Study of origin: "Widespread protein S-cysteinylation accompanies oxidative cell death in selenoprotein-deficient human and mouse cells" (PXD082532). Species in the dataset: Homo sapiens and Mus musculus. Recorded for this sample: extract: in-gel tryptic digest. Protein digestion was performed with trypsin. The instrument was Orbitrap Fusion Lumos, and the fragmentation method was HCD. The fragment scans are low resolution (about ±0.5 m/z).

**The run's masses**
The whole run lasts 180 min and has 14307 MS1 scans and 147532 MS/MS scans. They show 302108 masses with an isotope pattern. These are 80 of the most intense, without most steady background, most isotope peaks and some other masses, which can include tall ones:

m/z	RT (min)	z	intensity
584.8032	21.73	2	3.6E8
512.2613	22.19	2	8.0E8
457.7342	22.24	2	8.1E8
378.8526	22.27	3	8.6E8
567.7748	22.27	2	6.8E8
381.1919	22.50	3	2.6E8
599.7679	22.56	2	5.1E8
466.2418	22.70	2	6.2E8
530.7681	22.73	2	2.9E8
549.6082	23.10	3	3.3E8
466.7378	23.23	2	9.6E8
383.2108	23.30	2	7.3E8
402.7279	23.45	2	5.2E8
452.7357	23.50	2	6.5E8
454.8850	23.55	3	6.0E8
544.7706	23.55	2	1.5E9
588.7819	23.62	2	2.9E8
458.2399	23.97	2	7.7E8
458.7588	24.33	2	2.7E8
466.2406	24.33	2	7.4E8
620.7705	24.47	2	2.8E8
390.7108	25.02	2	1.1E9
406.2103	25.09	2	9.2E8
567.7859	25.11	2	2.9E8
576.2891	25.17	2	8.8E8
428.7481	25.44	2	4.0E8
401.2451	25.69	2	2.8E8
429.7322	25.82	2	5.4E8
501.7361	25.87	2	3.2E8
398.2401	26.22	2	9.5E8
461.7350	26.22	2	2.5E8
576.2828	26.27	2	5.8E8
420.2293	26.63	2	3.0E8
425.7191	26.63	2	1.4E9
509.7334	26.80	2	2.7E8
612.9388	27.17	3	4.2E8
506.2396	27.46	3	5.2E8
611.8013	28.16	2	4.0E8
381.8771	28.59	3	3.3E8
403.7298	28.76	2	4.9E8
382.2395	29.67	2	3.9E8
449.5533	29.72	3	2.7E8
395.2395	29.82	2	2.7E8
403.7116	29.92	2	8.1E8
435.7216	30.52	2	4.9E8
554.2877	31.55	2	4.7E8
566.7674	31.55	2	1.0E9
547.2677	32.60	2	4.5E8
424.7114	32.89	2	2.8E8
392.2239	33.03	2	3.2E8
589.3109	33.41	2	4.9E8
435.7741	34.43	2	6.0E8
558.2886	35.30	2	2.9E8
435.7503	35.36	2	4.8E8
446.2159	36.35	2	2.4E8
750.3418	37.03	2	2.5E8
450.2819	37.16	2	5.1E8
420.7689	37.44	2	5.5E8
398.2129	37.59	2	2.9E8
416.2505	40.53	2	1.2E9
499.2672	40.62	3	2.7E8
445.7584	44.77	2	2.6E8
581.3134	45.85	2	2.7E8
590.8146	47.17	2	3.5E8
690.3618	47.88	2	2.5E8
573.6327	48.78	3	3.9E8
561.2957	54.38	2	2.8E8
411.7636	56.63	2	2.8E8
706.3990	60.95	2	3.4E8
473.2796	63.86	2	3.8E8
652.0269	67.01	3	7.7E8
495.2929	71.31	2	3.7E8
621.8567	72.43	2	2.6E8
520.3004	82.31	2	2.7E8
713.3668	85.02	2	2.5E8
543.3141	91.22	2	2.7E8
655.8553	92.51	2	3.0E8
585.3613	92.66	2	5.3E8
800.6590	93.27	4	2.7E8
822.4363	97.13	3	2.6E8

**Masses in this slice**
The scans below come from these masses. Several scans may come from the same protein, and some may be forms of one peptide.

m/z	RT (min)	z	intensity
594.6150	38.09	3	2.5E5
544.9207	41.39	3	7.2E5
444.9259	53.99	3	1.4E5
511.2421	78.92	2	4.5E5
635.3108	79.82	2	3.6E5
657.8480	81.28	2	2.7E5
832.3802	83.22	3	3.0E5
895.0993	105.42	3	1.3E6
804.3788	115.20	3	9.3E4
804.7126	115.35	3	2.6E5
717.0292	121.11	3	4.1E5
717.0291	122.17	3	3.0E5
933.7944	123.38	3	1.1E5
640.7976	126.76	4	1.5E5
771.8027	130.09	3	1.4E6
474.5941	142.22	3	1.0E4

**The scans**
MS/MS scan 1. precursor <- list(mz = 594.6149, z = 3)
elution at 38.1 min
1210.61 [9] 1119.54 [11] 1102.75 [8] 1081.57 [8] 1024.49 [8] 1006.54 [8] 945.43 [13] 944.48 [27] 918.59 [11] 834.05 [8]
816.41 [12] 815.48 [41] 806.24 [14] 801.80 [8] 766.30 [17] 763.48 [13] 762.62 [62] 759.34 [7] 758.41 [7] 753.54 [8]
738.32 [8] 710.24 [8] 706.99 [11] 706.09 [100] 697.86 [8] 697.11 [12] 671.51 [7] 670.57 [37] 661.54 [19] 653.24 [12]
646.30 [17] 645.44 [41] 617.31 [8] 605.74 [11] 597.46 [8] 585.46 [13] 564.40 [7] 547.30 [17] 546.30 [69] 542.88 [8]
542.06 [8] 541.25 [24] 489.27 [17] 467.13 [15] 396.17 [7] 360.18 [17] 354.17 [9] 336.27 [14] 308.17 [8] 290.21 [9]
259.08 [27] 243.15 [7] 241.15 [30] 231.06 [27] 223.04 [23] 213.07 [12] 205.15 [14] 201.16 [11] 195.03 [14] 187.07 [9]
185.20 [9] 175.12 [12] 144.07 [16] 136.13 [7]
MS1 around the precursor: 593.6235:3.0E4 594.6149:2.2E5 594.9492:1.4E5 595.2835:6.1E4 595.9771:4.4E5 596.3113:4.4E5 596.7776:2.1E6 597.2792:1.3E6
Marked peaks: y1 at 175.12 | y3 at 360.18 | y4 at 489.27 | y5 at 546.30 | y6 at 645.44 | y7 at 758.41 | y8 at 815.48 | y9 at 944.48 | y10 at 1081.57 | y10++ at 541.25 | y11 at 1210.61 | y11++ at 605.74 | y12++ at 670.57 | y13++ at 706.09 | y14++ at 762.62 | y15++ at 806.24 | b2 at 259.08 | b9 at 1024.49 | y14-H2O++ at 753.54 | b2-H2O at 241.15 | b3-H2O at 354.17 | b9-H2O at 1006.54 | b10-H2O at 1119.54 | a1 at 144.07 | a2 at 231.06 | y5 isotope at 547.30 | y6 isotope at 646.30 | y8 isotope at 816.41 | y9 isotope at 945.43
Possible sequences:
1) (ac)-ESLAEEHEGLVGEGQR, 0.80

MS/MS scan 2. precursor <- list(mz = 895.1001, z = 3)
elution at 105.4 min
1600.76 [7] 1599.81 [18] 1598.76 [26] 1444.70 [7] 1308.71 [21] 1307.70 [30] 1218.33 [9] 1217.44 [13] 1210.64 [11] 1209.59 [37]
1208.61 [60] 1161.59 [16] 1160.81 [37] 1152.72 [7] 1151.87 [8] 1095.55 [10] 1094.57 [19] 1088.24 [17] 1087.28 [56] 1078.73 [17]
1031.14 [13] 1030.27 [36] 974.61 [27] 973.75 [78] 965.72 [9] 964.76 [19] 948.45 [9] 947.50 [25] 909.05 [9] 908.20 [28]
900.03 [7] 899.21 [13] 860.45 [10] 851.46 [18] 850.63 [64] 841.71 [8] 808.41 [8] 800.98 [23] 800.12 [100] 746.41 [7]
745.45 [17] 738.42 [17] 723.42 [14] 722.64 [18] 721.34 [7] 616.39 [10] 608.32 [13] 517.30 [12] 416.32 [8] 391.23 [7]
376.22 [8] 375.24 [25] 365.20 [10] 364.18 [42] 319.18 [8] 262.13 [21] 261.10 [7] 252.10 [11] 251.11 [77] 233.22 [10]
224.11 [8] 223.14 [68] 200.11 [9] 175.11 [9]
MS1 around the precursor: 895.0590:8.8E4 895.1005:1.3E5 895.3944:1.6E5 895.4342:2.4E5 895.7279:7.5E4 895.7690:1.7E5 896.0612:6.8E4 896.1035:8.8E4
Marked peaks: y1 at 175.11 | y4 at 416.32 | y5 at 517.30 | y6 at 616.39 | y7 at 745.45 | y8 at 860.45 | y9 at 947.50 | y10 at 1094.57 | y11 at 1208.61 | y12 at 1307.70 | y13 at 1444.70 | y15 at 1598.76 | y15++ at 800.12 | y16++ at 850.63 | y17++ at 908.20 | y18++ at 973.75 | y19++ at 1030.27 | y20++ at 1087.28 | y21++ at 1160.81 | y22++ at 1217.44 | b2 at 251.11 | b3 at 364.18 | b6 at 738.42 | b5-NH3 at 608.32 | b6-NH3 at 721.34 | a2 at 223.14 | b3 isotope at 365.20 | y7 isotope at 746.41 | y9 isotope at 948.45 | y10 isotope at 1095.55 | y11 isotope at 1209.59 | y12 isotope at 1308.71 | y15 isotope at 1599.81
Possible sequences:
1) SYLFNIMDTPGHVNFSDEVTAGLR, 0.99

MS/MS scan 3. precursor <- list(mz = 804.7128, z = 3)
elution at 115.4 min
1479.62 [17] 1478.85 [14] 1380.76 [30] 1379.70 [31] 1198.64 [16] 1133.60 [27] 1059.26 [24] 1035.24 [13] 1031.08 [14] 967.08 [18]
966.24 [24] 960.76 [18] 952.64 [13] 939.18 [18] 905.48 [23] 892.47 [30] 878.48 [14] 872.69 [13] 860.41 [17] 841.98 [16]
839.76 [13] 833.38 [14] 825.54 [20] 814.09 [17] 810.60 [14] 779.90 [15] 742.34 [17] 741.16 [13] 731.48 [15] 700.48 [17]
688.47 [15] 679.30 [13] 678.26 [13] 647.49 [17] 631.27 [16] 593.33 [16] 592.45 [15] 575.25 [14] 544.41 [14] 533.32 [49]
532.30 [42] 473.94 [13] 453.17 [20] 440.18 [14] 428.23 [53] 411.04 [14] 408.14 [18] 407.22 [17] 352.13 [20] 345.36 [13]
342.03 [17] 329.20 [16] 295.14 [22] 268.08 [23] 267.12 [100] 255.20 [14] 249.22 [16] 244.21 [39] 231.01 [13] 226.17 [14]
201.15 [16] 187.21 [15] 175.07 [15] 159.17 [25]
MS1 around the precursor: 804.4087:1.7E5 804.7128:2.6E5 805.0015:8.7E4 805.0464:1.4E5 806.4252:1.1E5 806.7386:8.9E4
Marked peaks: y2 at 244.21 | y4 at 428.23 | y6 at 678.26 | y8 at 905.48 | y9 at 1133.60 | y11 at 1379.70 | y12 at 1478.85 | y14++ at 841.98 | y15++ at 892.47 | y16++ at 966.24 | y18++ at 1059.26 | b2 at 295.14 | b3 at 352.13 | y2-H2O at 226.17 | a2 at 267.12 | a4 or y8++ at 453.17 | y11 isotope at 1380.76
Possible sequences:
1) FFGEFTGFVDMC(nem)VQHIPSPK selected as M+1, 0.99

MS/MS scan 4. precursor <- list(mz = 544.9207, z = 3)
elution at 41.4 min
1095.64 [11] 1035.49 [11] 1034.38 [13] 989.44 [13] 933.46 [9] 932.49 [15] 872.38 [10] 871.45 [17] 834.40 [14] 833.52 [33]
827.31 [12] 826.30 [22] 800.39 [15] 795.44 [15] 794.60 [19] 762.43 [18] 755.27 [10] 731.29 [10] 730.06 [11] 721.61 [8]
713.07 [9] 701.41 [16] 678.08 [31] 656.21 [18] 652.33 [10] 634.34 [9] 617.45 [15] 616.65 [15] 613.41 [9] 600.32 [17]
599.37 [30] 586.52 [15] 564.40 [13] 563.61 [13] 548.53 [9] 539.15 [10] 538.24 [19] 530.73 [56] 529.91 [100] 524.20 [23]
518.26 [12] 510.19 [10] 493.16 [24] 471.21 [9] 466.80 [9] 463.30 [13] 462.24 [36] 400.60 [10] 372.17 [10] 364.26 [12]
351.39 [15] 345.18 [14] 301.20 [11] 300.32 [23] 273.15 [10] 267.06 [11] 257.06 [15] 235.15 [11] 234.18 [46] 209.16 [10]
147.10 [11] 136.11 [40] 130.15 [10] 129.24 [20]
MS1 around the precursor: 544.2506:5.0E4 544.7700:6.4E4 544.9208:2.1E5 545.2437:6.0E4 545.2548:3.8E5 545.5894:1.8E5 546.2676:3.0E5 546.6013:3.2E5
Marked peaks: y1 at 147.10 | y2 at 234.18 | y4 at 462.24 | y5 at 599.37 | y5++ at 300.32 | y6 at 762.43 | y7 at 833.52 | y8 at 932.49 | y8++ at 466.80 | y9 at 1095.64 | y9++ at 548.53 | y11++ at 652.33 | b4 at 538.24 | b5 at 701.41 | b5++ at 351.39 | b6 at 800.39 | b7 at 871.45 | b9++ at 586.52 | y3-H2O at 345.18 | immonium Y at 136.11 | y4 isotope at 463.30 | y7 isotope at 834.40 | b7 isotope at 872.38 | y8 isotope at 933.46
Possible sequences:
1) C(nem)TAHYVAYHVESK, 0.99

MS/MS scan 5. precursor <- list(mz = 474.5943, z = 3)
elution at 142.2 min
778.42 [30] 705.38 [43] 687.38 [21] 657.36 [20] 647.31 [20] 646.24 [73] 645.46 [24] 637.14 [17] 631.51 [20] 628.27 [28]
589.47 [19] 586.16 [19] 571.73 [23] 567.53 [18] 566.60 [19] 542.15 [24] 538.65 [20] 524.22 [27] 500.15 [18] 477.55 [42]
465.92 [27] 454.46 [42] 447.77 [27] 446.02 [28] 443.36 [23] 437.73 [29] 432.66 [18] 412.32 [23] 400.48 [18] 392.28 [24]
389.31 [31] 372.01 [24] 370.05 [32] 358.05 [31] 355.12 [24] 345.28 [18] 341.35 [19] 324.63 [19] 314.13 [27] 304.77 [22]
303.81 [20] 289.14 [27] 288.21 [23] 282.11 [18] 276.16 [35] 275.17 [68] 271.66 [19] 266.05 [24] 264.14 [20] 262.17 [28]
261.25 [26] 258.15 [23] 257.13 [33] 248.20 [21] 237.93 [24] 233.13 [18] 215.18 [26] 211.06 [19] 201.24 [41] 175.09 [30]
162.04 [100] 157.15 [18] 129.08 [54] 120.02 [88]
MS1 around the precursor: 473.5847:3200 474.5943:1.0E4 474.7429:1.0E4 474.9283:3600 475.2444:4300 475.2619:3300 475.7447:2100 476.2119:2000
Marked peaks: no assignments
Possible sequences: no reliable match

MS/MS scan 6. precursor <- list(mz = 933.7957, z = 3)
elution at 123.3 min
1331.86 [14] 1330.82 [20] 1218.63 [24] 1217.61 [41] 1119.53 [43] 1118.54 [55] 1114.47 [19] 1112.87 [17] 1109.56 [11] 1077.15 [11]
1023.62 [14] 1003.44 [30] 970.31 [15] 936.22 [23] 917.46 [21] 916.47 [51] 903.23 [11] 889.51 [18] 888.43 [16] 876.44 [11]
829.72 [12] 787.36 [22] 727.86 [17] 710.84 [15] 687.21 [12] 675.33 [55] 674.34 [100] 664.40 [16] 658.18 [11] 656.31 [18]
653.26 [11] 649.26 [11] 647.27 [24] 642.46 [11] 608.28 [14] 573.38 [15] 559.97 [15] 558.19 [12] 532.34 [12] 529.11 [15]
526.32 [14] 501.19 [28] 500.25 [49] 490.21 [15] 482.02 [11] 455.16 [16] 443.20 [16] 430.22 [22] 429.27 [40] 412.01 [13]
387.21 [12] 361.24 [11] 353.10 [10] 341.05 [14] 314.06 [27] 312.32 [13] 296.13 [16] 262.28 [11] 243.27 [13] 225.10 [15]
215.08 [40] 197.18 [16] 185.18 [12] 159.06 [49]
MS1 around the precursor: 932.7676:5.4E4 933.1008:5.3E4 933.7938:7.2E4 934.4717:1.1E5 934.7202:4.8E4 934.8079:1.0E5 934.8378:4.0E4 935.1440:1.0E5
Marked peaks: y2 at 262.28 | y3 at 361.24 | y4 at 490.21 | y6 at 674.34 | y7 at 787.36 | y8 at 888.43 | y9 at 1003.44 | y10 at 1118.54 | y10++ at 559.97 | y11 at 1217.61 | y12 at 1330.82 | y21++ at 1077.15 | b2 at 243.27 | b3 at 429.27 | b4 at 500.25 | b5 at 647.27 | b8 at 916.47 | y6-H2O at 656.31 | b2-H2O at 225.10 | a2 at 215.08 | immonium W at 159.06 | y6 isotope at 675.33 | b8 isotope at 917.46 | y10 isotope at 1119.53 | y11 isotope at 1218.63 | y12 isotope at 1331.86
Possible sequences:
1) (ac)-SIWAFGPDATGPNILVDDTLPSEVDK, 0.90

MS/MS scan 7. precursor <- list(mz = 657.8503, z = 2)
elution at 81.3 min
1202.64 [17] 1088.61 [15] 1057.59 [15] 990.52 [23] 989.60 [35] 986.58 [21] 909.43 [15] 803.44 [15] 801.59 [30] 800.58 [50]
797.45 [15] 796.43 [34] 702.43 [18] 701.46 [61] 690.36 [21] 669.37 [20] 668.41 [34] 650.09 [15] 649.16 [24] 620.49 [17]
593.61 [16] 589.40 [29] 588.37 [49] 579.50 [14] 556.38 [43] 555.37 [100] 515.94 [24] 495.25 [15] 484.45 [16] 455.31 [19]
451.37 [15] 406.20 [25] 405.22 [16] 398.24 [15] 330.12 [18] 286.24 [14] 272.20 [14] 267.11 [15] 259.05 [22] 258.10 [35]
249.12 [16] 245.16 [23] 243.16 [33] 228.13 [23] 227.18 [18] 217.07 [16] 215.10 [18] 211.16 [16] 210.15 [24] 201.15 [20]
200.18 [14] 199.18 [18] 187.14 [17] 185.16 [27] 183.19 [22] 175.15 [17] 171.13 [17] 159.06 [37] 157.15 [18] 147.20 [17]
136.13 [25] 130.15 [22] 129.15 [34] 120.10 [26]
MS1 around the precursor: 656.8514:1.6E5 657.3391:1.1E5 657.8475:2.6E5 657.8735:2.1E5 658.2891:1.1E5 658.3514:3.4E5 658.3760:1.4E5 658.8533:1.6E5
Marked peaks: no assignments
Possible sequences: unassigned

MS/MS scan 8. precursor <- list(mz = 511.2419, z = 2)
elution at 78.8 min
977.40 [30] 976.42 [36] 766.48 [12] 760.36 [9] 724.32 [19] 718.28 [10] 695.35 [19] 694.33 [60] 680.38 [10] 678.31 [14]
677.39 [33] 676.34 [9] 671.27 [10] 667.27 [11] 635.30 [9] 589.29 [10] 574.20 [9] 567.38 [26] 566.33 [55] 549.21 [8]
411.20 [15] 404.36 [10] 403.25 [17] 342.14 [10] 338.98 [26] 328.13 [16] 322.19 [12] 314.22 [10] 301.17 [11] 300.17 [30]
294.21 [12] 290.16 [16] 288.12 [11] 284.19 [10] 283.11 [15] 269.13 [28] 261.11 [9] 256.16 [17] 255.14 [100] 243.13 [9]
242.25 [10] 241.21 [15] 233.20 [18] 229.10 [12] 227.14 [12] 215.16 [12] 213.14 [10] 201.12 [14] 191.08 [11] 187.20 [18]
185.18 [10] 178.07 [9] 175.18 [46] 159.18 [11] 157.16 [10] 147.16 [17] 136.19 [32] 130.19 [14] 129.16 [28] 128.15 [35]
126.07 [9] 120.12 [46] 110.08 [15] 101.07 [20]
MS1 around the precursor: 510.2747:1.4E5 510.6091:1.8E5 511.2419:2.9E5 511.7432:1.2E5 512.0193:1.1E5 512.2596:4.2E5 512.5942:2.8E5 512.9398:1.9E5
Marked peaks: y1 at 175.18 | y2 at 290.16 | y3 at 403.25 | y4 at 566.33 | y5 at 694.33 | b2 at 328.13 | y1-H2O at 157.16 | y5-H2O at 676.34 | a1 at 201.12 | a2 at 300.17 | immonium Y at 136.19 | y4 isotope at 567.38 | y5 isotope at 695.35
Possible sequences:
1) C(nem)VQYLDR, 0.98

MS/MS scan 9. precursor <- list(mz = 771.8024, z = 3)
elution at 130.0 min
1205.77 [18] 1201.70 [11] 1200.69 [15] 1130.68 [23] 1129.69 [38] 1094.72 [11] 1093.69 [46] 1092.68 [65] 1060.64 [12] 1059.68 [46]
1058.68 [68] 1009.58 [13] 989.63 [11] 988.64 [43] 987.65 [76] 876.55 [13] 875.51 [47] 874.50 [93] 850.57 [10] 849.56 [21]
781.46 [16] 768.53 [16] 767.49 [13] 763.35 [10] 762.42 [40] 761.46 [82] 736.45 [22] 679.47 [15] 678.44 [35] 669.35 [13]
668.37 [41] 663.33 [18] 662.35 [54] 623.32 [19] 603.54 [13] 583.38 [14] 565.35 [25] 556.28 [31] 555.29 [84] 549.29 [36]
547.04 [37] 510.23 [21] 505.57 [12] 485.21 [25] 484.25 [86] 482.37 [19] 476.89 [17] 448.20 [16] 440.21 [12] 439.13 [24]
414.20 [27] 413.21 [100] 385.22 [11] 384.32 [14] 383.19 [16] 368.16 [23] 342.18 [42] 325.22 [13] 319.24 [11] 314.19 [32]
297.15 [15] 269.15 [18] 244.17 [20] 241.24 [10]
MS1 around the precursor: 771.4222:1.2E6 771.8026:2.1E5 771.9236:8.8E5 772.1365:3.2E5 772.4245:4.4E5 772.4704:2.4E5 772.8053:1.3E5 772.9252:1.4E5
Marked peaks: y2 at 244.17 | y7 at 768.53 | y10 at 1092.68 | y10++ at 547.04 | y11 at 1205.77 | y11++ at 603.54 | b2 at 269.15 | b4 at 383.19 | b5 at 482.37 | b6 at 583.38 | b8 at 767.49 | b11 at 1009.58 | b11++ at 505.57 | b12++ at 555.29 | y6-NH3 at 623.32 | b6-H2O at 565.35 | b7-H2O at 678.44 | a2 at 241.24 | b7-H2O isotope at 679.47 | y10 isotope at 1093.69
Possible sequences:
1) (ac)-LLGGVTIAQGGVLPNIQAVLLPK, 0.40

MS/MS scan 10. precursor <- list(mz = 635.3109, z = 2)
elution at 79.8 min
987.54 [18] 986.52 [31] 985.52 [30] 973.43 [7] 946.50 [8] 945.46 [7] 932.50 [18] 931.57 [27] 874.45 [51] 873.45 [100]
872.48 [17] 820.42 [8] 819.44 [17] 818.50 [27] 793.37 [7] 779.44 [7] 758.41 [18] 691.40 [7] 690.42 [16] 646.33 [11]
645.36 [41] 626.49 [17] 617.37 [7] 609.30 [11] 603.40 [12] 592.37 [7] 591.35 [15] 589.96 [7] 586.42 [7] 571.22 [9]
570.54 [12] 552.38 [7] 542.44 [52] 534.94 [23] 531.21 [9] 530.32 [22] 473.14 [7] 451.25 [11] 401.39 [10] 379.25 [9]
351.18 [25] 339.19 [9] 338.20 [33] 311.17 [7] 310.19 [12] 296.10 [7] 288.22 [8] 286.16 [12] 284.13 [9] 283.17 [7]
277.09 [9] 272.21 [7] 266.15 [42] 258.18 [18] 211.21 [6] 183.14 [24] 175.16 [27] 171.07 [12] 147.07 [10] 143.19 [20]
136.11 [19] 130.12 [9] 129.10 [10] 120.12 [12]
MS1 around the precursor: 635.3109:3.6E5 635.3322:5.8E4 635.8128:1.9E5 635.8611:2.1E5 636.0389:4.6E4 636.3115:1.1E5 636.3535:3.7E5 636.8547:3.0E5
Marked peaks: y1 at 175.16 | y2 at 288.22 | y3 at 401.39 | y4 at 530.32 | y5 at 645.36 | y6 at 873.45 | y7 at 986.52 | y8++ at 542.44 | b3 at 284.13 | b3-H2O at 266.15 | b4-H2O at 379.25 | precursor-H2O++ at 626.49 | y4 isotope at 531.21 | y5 isotope at 646.33 | y6 isotope at 874.45 | y7 isotope at 987.54
Possible sequences:
1) EGPLC(nem)DELIR, 0.99

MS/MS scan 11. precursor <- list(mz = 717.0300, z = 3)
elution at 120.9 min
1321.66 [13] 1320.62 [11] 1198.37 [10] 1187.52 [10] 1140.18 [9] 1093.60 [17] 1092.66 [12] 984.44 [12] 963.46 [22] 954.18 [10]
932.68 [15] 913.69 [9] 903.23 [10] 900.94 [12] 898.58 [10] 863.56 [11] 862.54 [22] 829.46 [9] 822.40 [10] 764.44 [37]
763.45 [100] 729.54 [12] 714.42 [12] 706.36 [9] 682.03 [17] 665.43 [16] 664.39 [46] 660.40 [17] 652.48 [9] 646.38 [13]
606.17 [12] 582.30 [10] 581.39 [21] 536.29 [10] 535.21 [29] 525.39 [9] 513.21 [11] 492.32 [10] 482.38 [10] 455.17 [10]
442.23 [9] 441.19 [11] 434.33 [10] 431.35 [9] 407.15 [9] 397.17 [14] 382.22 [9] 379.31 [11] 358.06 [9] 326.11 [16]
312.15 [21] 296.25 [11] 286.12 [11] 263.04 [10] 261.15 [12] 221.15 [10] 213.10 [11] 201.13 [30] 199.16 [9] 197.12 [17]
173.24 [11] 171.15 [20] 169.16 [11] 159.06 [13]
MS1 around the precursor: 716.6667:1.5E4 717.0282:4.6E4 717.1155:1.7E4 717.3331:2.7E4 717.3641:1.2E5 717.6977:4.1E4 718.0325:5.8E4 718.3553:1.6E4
Marked peaks: y4 at 434.33 | y5 at 535.21 | y6 at 664.39 | y7 at 763.45 | y7++ at 382.22 | y8 at 862.54 | y9 at 963.46 | y10 at 1092.66 | y11 at 1320.62 | y16++ at 932.68 | b2 at 171.15 | b3 at 286.12 | b6 at 581.39 | b8 at 829.46 | y6-H2O at 646.38 | b5 or y9++ at 482.38 | y5 isotope at 536.29 | b6 isotope at 582.30 | y6 isotope at 665.43 | y7 isotope at 764.44 | y8 isotope at 863.56
Possible sequences:
1) VADPVVTFC(nem)ETVVETSSLK, 0.99

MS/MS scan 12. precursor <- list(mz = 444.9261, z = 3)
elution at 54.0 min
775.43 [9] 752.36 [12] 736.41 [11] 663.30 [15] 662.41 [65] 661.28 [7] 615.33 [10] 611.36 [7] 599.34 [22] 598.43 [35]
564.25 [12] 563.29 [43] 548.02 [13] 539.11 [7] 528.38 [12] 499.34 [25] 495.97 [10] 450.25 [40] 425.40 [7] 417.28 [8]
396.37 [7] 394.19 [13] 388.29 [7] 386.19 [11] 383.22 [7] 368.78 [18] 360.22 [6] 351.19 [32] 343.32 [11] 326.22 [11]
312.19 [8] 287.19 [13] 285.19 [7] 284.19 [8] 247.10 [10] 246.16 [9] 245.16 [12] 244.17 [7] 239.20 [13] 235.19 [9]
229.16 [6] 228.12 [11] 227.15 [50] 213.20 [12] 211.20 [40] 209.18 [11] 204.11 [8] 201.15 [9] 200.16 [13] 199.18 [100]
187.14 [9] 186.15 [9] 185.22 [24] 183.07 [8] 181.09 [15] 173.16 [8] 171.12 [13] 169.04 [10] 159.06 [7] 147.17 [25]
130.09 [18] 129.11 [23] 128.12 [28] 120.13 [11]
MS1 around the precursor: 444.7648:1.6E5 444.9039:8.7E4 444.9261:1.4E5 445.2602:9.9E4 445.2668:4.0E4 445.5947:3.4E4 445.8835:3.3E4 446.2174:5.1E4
Marked peaks: y1 at 147.17 | y3 at 343.32 | y5 at 528.38 | y7 at 736.41 | y7++ at 368.78 | y8++ at 425.40 | y11++ at 548.02 | b2 at 239.20 | b3 at 326.22 | b4 at 383.22 | a2 at 211.20
Possible sequences:
1) (+26)-VLSGTIHAGQPVK, 0.90

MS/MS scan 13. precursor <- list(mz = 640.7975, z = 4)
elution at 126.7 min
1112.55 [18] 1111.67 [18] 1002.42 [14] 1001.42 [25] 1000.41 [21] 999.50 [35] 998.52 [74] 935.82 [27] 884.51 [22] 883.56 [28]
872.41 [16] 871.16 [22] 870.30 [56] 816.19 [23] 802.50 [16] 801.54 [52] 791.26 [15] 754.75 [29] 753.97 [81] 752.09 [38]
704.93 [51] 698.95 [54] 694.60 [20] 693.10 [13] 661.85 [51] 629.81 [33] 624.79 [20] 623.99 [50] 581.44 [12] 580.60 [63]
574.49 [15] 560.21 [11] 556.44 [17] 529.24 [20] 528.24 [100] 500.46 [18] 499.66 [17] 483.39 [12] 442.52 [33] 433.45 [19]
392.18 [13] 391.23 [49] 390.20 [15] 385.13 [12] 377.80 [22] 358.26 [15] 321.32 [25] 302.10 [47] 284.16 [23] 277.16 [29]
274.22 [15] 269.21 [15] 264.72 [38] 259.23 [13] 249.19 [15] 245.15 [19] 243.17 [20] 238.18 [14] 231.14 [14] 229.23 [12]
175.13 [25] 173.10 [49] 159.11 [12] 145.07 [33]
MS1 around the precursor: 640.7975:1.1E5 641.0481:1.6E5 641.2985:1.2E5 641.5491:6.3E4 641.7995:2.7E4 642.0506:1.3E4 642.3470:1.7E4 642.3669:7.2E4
Marked peaks: y1 at 175.13 | y3 at 391.23 | y4 at 528.24 | y4++ at 264.72 | y5++ at 321.32 | y6++ at 377.80 | y7 at 883.56 | y7++ at 442.52 | y8 at 998.52 | y9 at 1111.67 | y9++ at 556.44 | y10++ at 629.81 | y11++ at 694.60 | y12++ at 752.09 | y13++ at 801.54 | y14++ at 870.30 | y14+++ at 580.60 | y15++ at 935.82 | y15+++ at 623.99 | y16+++ at 661.85 | y17+++ at 704.93 | y18+++ at 753.97 | b2 at 173.10 | b3 at 302.10 | b3-H2O at 284.16 | b5-H2O at 560.21 | a2 at 145.07 | a3 at 274.22 | y3 isotope at 392.18 | y4 isotope at 529.24 | y8 isotope at 999.50
Possible sequences:
1) N(deam)GEFELMHVDEFIDELLHSER, 0.90

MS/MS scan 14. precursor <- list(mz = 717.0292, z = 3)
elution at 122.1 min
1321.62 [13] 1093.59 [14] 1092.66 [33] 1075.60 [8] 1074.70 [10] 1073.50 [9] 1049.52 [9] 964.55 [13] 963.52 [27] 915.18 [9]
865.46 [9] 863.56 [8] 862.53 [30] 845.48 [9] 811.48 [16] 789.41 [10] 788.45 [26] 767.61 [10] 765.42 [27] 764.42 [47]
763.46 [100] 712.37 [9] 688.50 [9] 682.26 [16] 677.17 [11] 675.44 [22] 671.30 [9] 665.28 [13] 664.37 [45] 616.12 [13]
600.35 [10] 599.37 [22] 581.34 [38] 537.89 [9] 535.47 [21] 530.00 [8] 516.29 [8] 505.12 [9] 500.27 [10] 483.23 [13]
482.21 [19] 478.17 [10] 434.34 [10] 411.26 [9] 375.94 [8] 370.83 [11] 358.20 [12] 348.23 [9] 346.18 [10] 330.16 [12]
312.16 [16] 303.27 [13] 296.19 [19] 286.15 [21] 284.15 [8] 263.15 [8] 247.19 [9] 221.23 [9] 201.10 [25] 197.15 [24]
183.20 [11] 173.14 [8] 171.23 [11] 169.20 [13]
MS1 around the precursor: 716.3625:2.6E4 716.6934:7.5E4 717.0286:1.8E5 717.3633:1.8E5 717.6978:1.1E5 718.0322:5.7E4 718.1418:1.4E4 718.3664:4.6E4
Same precursor as scan 11. The peaks in common include that scan's b6, y4, y5, y6, y7, y8, y9 and y10.
Marked peaks: y4 at 434.34 | y5 at 535.47 | y6 at 664.37 | y7 at 763.46 | y8 at 862.53 | y9 at 963.52 | y10 at 1092.66 | b2 at 171.23 | b3 at 286.15 | b6 at 581.34 | b7 at 682.26 | y8-NH3 at 845.48 | b8-H2O at 811.48 | b5 or y9++ at 482.21 | y6 isotope at 665.28 | y7 isotope at 764.42 | y8 isotope at 863.56 | y9 isotope at 964.55 | y10 isotope at 1093.59
Possible sequences:
1) VADPVVTFC(nem)ETVVETSSLK, 0.99

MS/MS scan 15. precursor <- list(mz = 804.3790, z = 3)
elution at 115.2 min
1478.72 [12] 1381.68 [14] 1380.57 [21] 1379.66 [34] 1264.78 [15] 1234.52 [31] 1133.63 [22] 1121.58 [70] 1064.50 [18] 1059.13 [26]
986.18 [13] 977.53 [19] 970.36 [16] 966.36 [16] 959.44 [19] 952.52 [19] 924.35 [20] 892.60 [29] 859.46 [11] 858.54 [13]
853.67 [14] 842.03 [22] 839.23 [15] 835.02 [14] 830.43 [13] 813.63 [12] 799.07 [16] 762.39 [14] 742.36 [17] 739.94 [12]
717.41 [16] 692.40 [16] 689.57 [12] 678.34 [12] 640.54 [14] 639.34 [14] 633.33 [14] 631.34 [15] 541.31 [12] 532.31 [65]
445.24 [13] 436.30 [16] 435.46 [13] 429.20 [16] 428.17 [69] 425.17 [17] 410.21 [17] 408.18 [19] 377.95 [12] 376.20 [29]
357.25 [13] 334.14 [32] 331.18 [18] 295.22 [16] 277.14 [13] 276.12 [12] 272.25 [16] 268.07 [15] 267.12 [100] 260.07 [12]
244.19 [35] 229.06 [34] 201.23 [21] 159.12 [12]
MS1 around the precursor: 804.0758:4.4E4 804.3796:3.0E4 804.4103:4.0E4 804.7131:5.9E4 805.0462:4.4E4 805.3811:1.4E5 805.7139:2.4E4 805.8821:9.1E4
Marked peaks: y2 at 244.19 | y3 at 331.18 | y4 at 428.17 | y5 at 541.31 | y6 at 678.34 | y9 at 1133.63 | y10 at 1264.78 | y11 at 1379.66 | y12 at 1478.72 | y12++ at 739.94 | y13++ at 813.63 | y14++ at 842.03 | y15++ at 892.60 | y16++ at 966.36 | y18++ at 1059.13 | b2 at 295.22 | y4-H2O at 410.21 | b2-H2O at 277.14 | b3-H2O at 334.14 | b14-H2O++ at 858.54 | a2 at 267.12 | y4 isotope at 429.20 | y11 isotope at 1380.57
Possible sequences:
1) FFGEFTGFVDMC(nem)VQHIPSPK, 0.99

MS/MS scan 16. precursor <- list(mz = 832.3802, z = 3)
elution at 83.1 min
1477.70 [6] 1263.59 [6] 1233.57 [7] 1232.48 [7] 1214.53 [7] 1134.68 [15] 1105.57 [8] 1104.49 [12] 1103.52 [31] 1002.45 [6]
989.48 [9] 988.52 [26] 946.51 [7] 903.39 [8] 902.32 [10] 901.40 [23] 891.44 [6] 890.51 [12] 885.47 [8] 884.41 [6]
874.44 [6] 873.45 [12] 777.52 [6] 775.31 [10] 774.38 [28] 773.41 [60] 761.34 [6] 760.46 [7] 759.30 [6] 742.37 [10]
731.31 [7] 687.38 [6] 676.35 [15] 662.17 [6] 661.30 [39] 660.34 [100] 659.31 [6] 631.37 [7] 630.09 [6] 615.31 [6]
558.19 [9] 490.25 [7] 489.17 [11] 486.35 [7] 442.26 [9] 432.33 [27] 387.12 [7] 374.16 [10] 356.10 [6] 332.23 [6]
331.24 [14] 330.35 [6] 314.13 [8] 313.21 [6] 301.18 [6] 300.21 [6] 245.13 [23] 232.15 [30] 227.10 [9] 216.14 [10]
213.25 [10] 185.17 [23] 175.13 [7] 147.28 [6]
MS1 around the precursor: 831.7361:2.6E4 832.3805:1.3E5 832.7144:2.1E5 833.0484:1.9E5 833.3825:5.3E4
Marked peaks: y1 at 175.13 | y2 at 232.15 | y3 at 331.24 | y4 at 432.33 | y5 at 660.34 | y6 at 773.41 | y7 at 901.40 | y8 at 988.52 | y9 at 1103.52 | y10 at 1232.48 | b2 at 213.25 | b6 at 676.35 | b7 at 777.52 | b8 at 890.51 | b10 at 1134.68 | b11 at 1263.59 | y3-H2O at 313.21 | y3-NH3 at 314.13 | y7-NH3 at 884.41 | y10-H2O at 1214.53 | b6-NH3 at 659.31 | b7-H2O at 759.30 | b7-NH3 at 760.46 | b8-NH3 at 873.45 | b9-NH3 at 1002.45 | a2 at 185.17 | y5 isotope at 661.30 | y6 isotope at 774.38 | b8-NH3 isotope at 874.44 | b8 isotope at 891.44 | y7 isotope at 902.32 | y8 isotope at 989.48 | y9 isotope at 1104.49
Possible sequences:
1) VLGENYTLEDEEDSQIC(nem)TVGR, 0.99

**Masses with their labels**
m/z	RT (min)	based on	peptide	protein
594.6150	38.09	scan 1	(ac)-ESLAEEHEGLVGEGQR (uncertain)	CPSF1, if the peptide is right
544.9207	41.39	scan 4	C(nem)TAHYVAYHVESK	CPSF1
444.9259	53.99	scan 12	(+26)-VLSGTIHAGQPVK	EFTUD2
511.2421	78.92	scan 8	C(nem)VQYLDR	VPS4A
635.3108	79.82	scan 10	EGPLC(nem)DELIR	EFTUD2
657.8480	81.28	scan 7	not assigned	-
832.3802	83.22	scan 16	VLGENYTLEDEEDSQIC(nem)TVGR	EFTUD2
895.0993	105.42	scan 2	SYLFNIMDTPGHVNFSDEVTAGLR	EFTUD2
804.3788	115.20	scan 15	FFGEFTGFVDMC(nem)VQHIPSPK	EFTUD2
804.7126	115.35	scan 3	FFGEFTGFVDMC(nem)VQHIPSPK selected as M+1	EFTUD2
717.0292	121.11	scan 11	VADPVVTFC(nem)ETVVETSSLK	EFTUD2
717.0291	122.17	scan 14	VADPVVTFC(nem)ETVVETSSLK	EFTUD2
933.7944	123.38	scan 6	(ac)-SIWAFGPDATGPNILVDDTLPSEVDK	EFTUD2
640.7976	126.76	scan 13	N(deam)GEFELMHVDEFIDELLHSER	PRPF38A
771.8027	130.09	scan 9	(ac)-LLGGVTIAQGGVLPNIQAVLLPK (only a guess)	H2AX (or a close relative), if the peptide is right
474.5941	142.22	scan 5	not assigned	-

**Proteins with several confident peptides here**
- Scans 2, 3, 6, 10, 11, 12, 14, 15 and 16: 7 peptides of 116 kDa U5 small nuclear ribonucleoprotein component (EFTUD2, Q15029, Homo sapiens). These scans cover residues 197-220, 423-442, 496-529, 655-673, 731-756 and 776-785 of its 972 residues.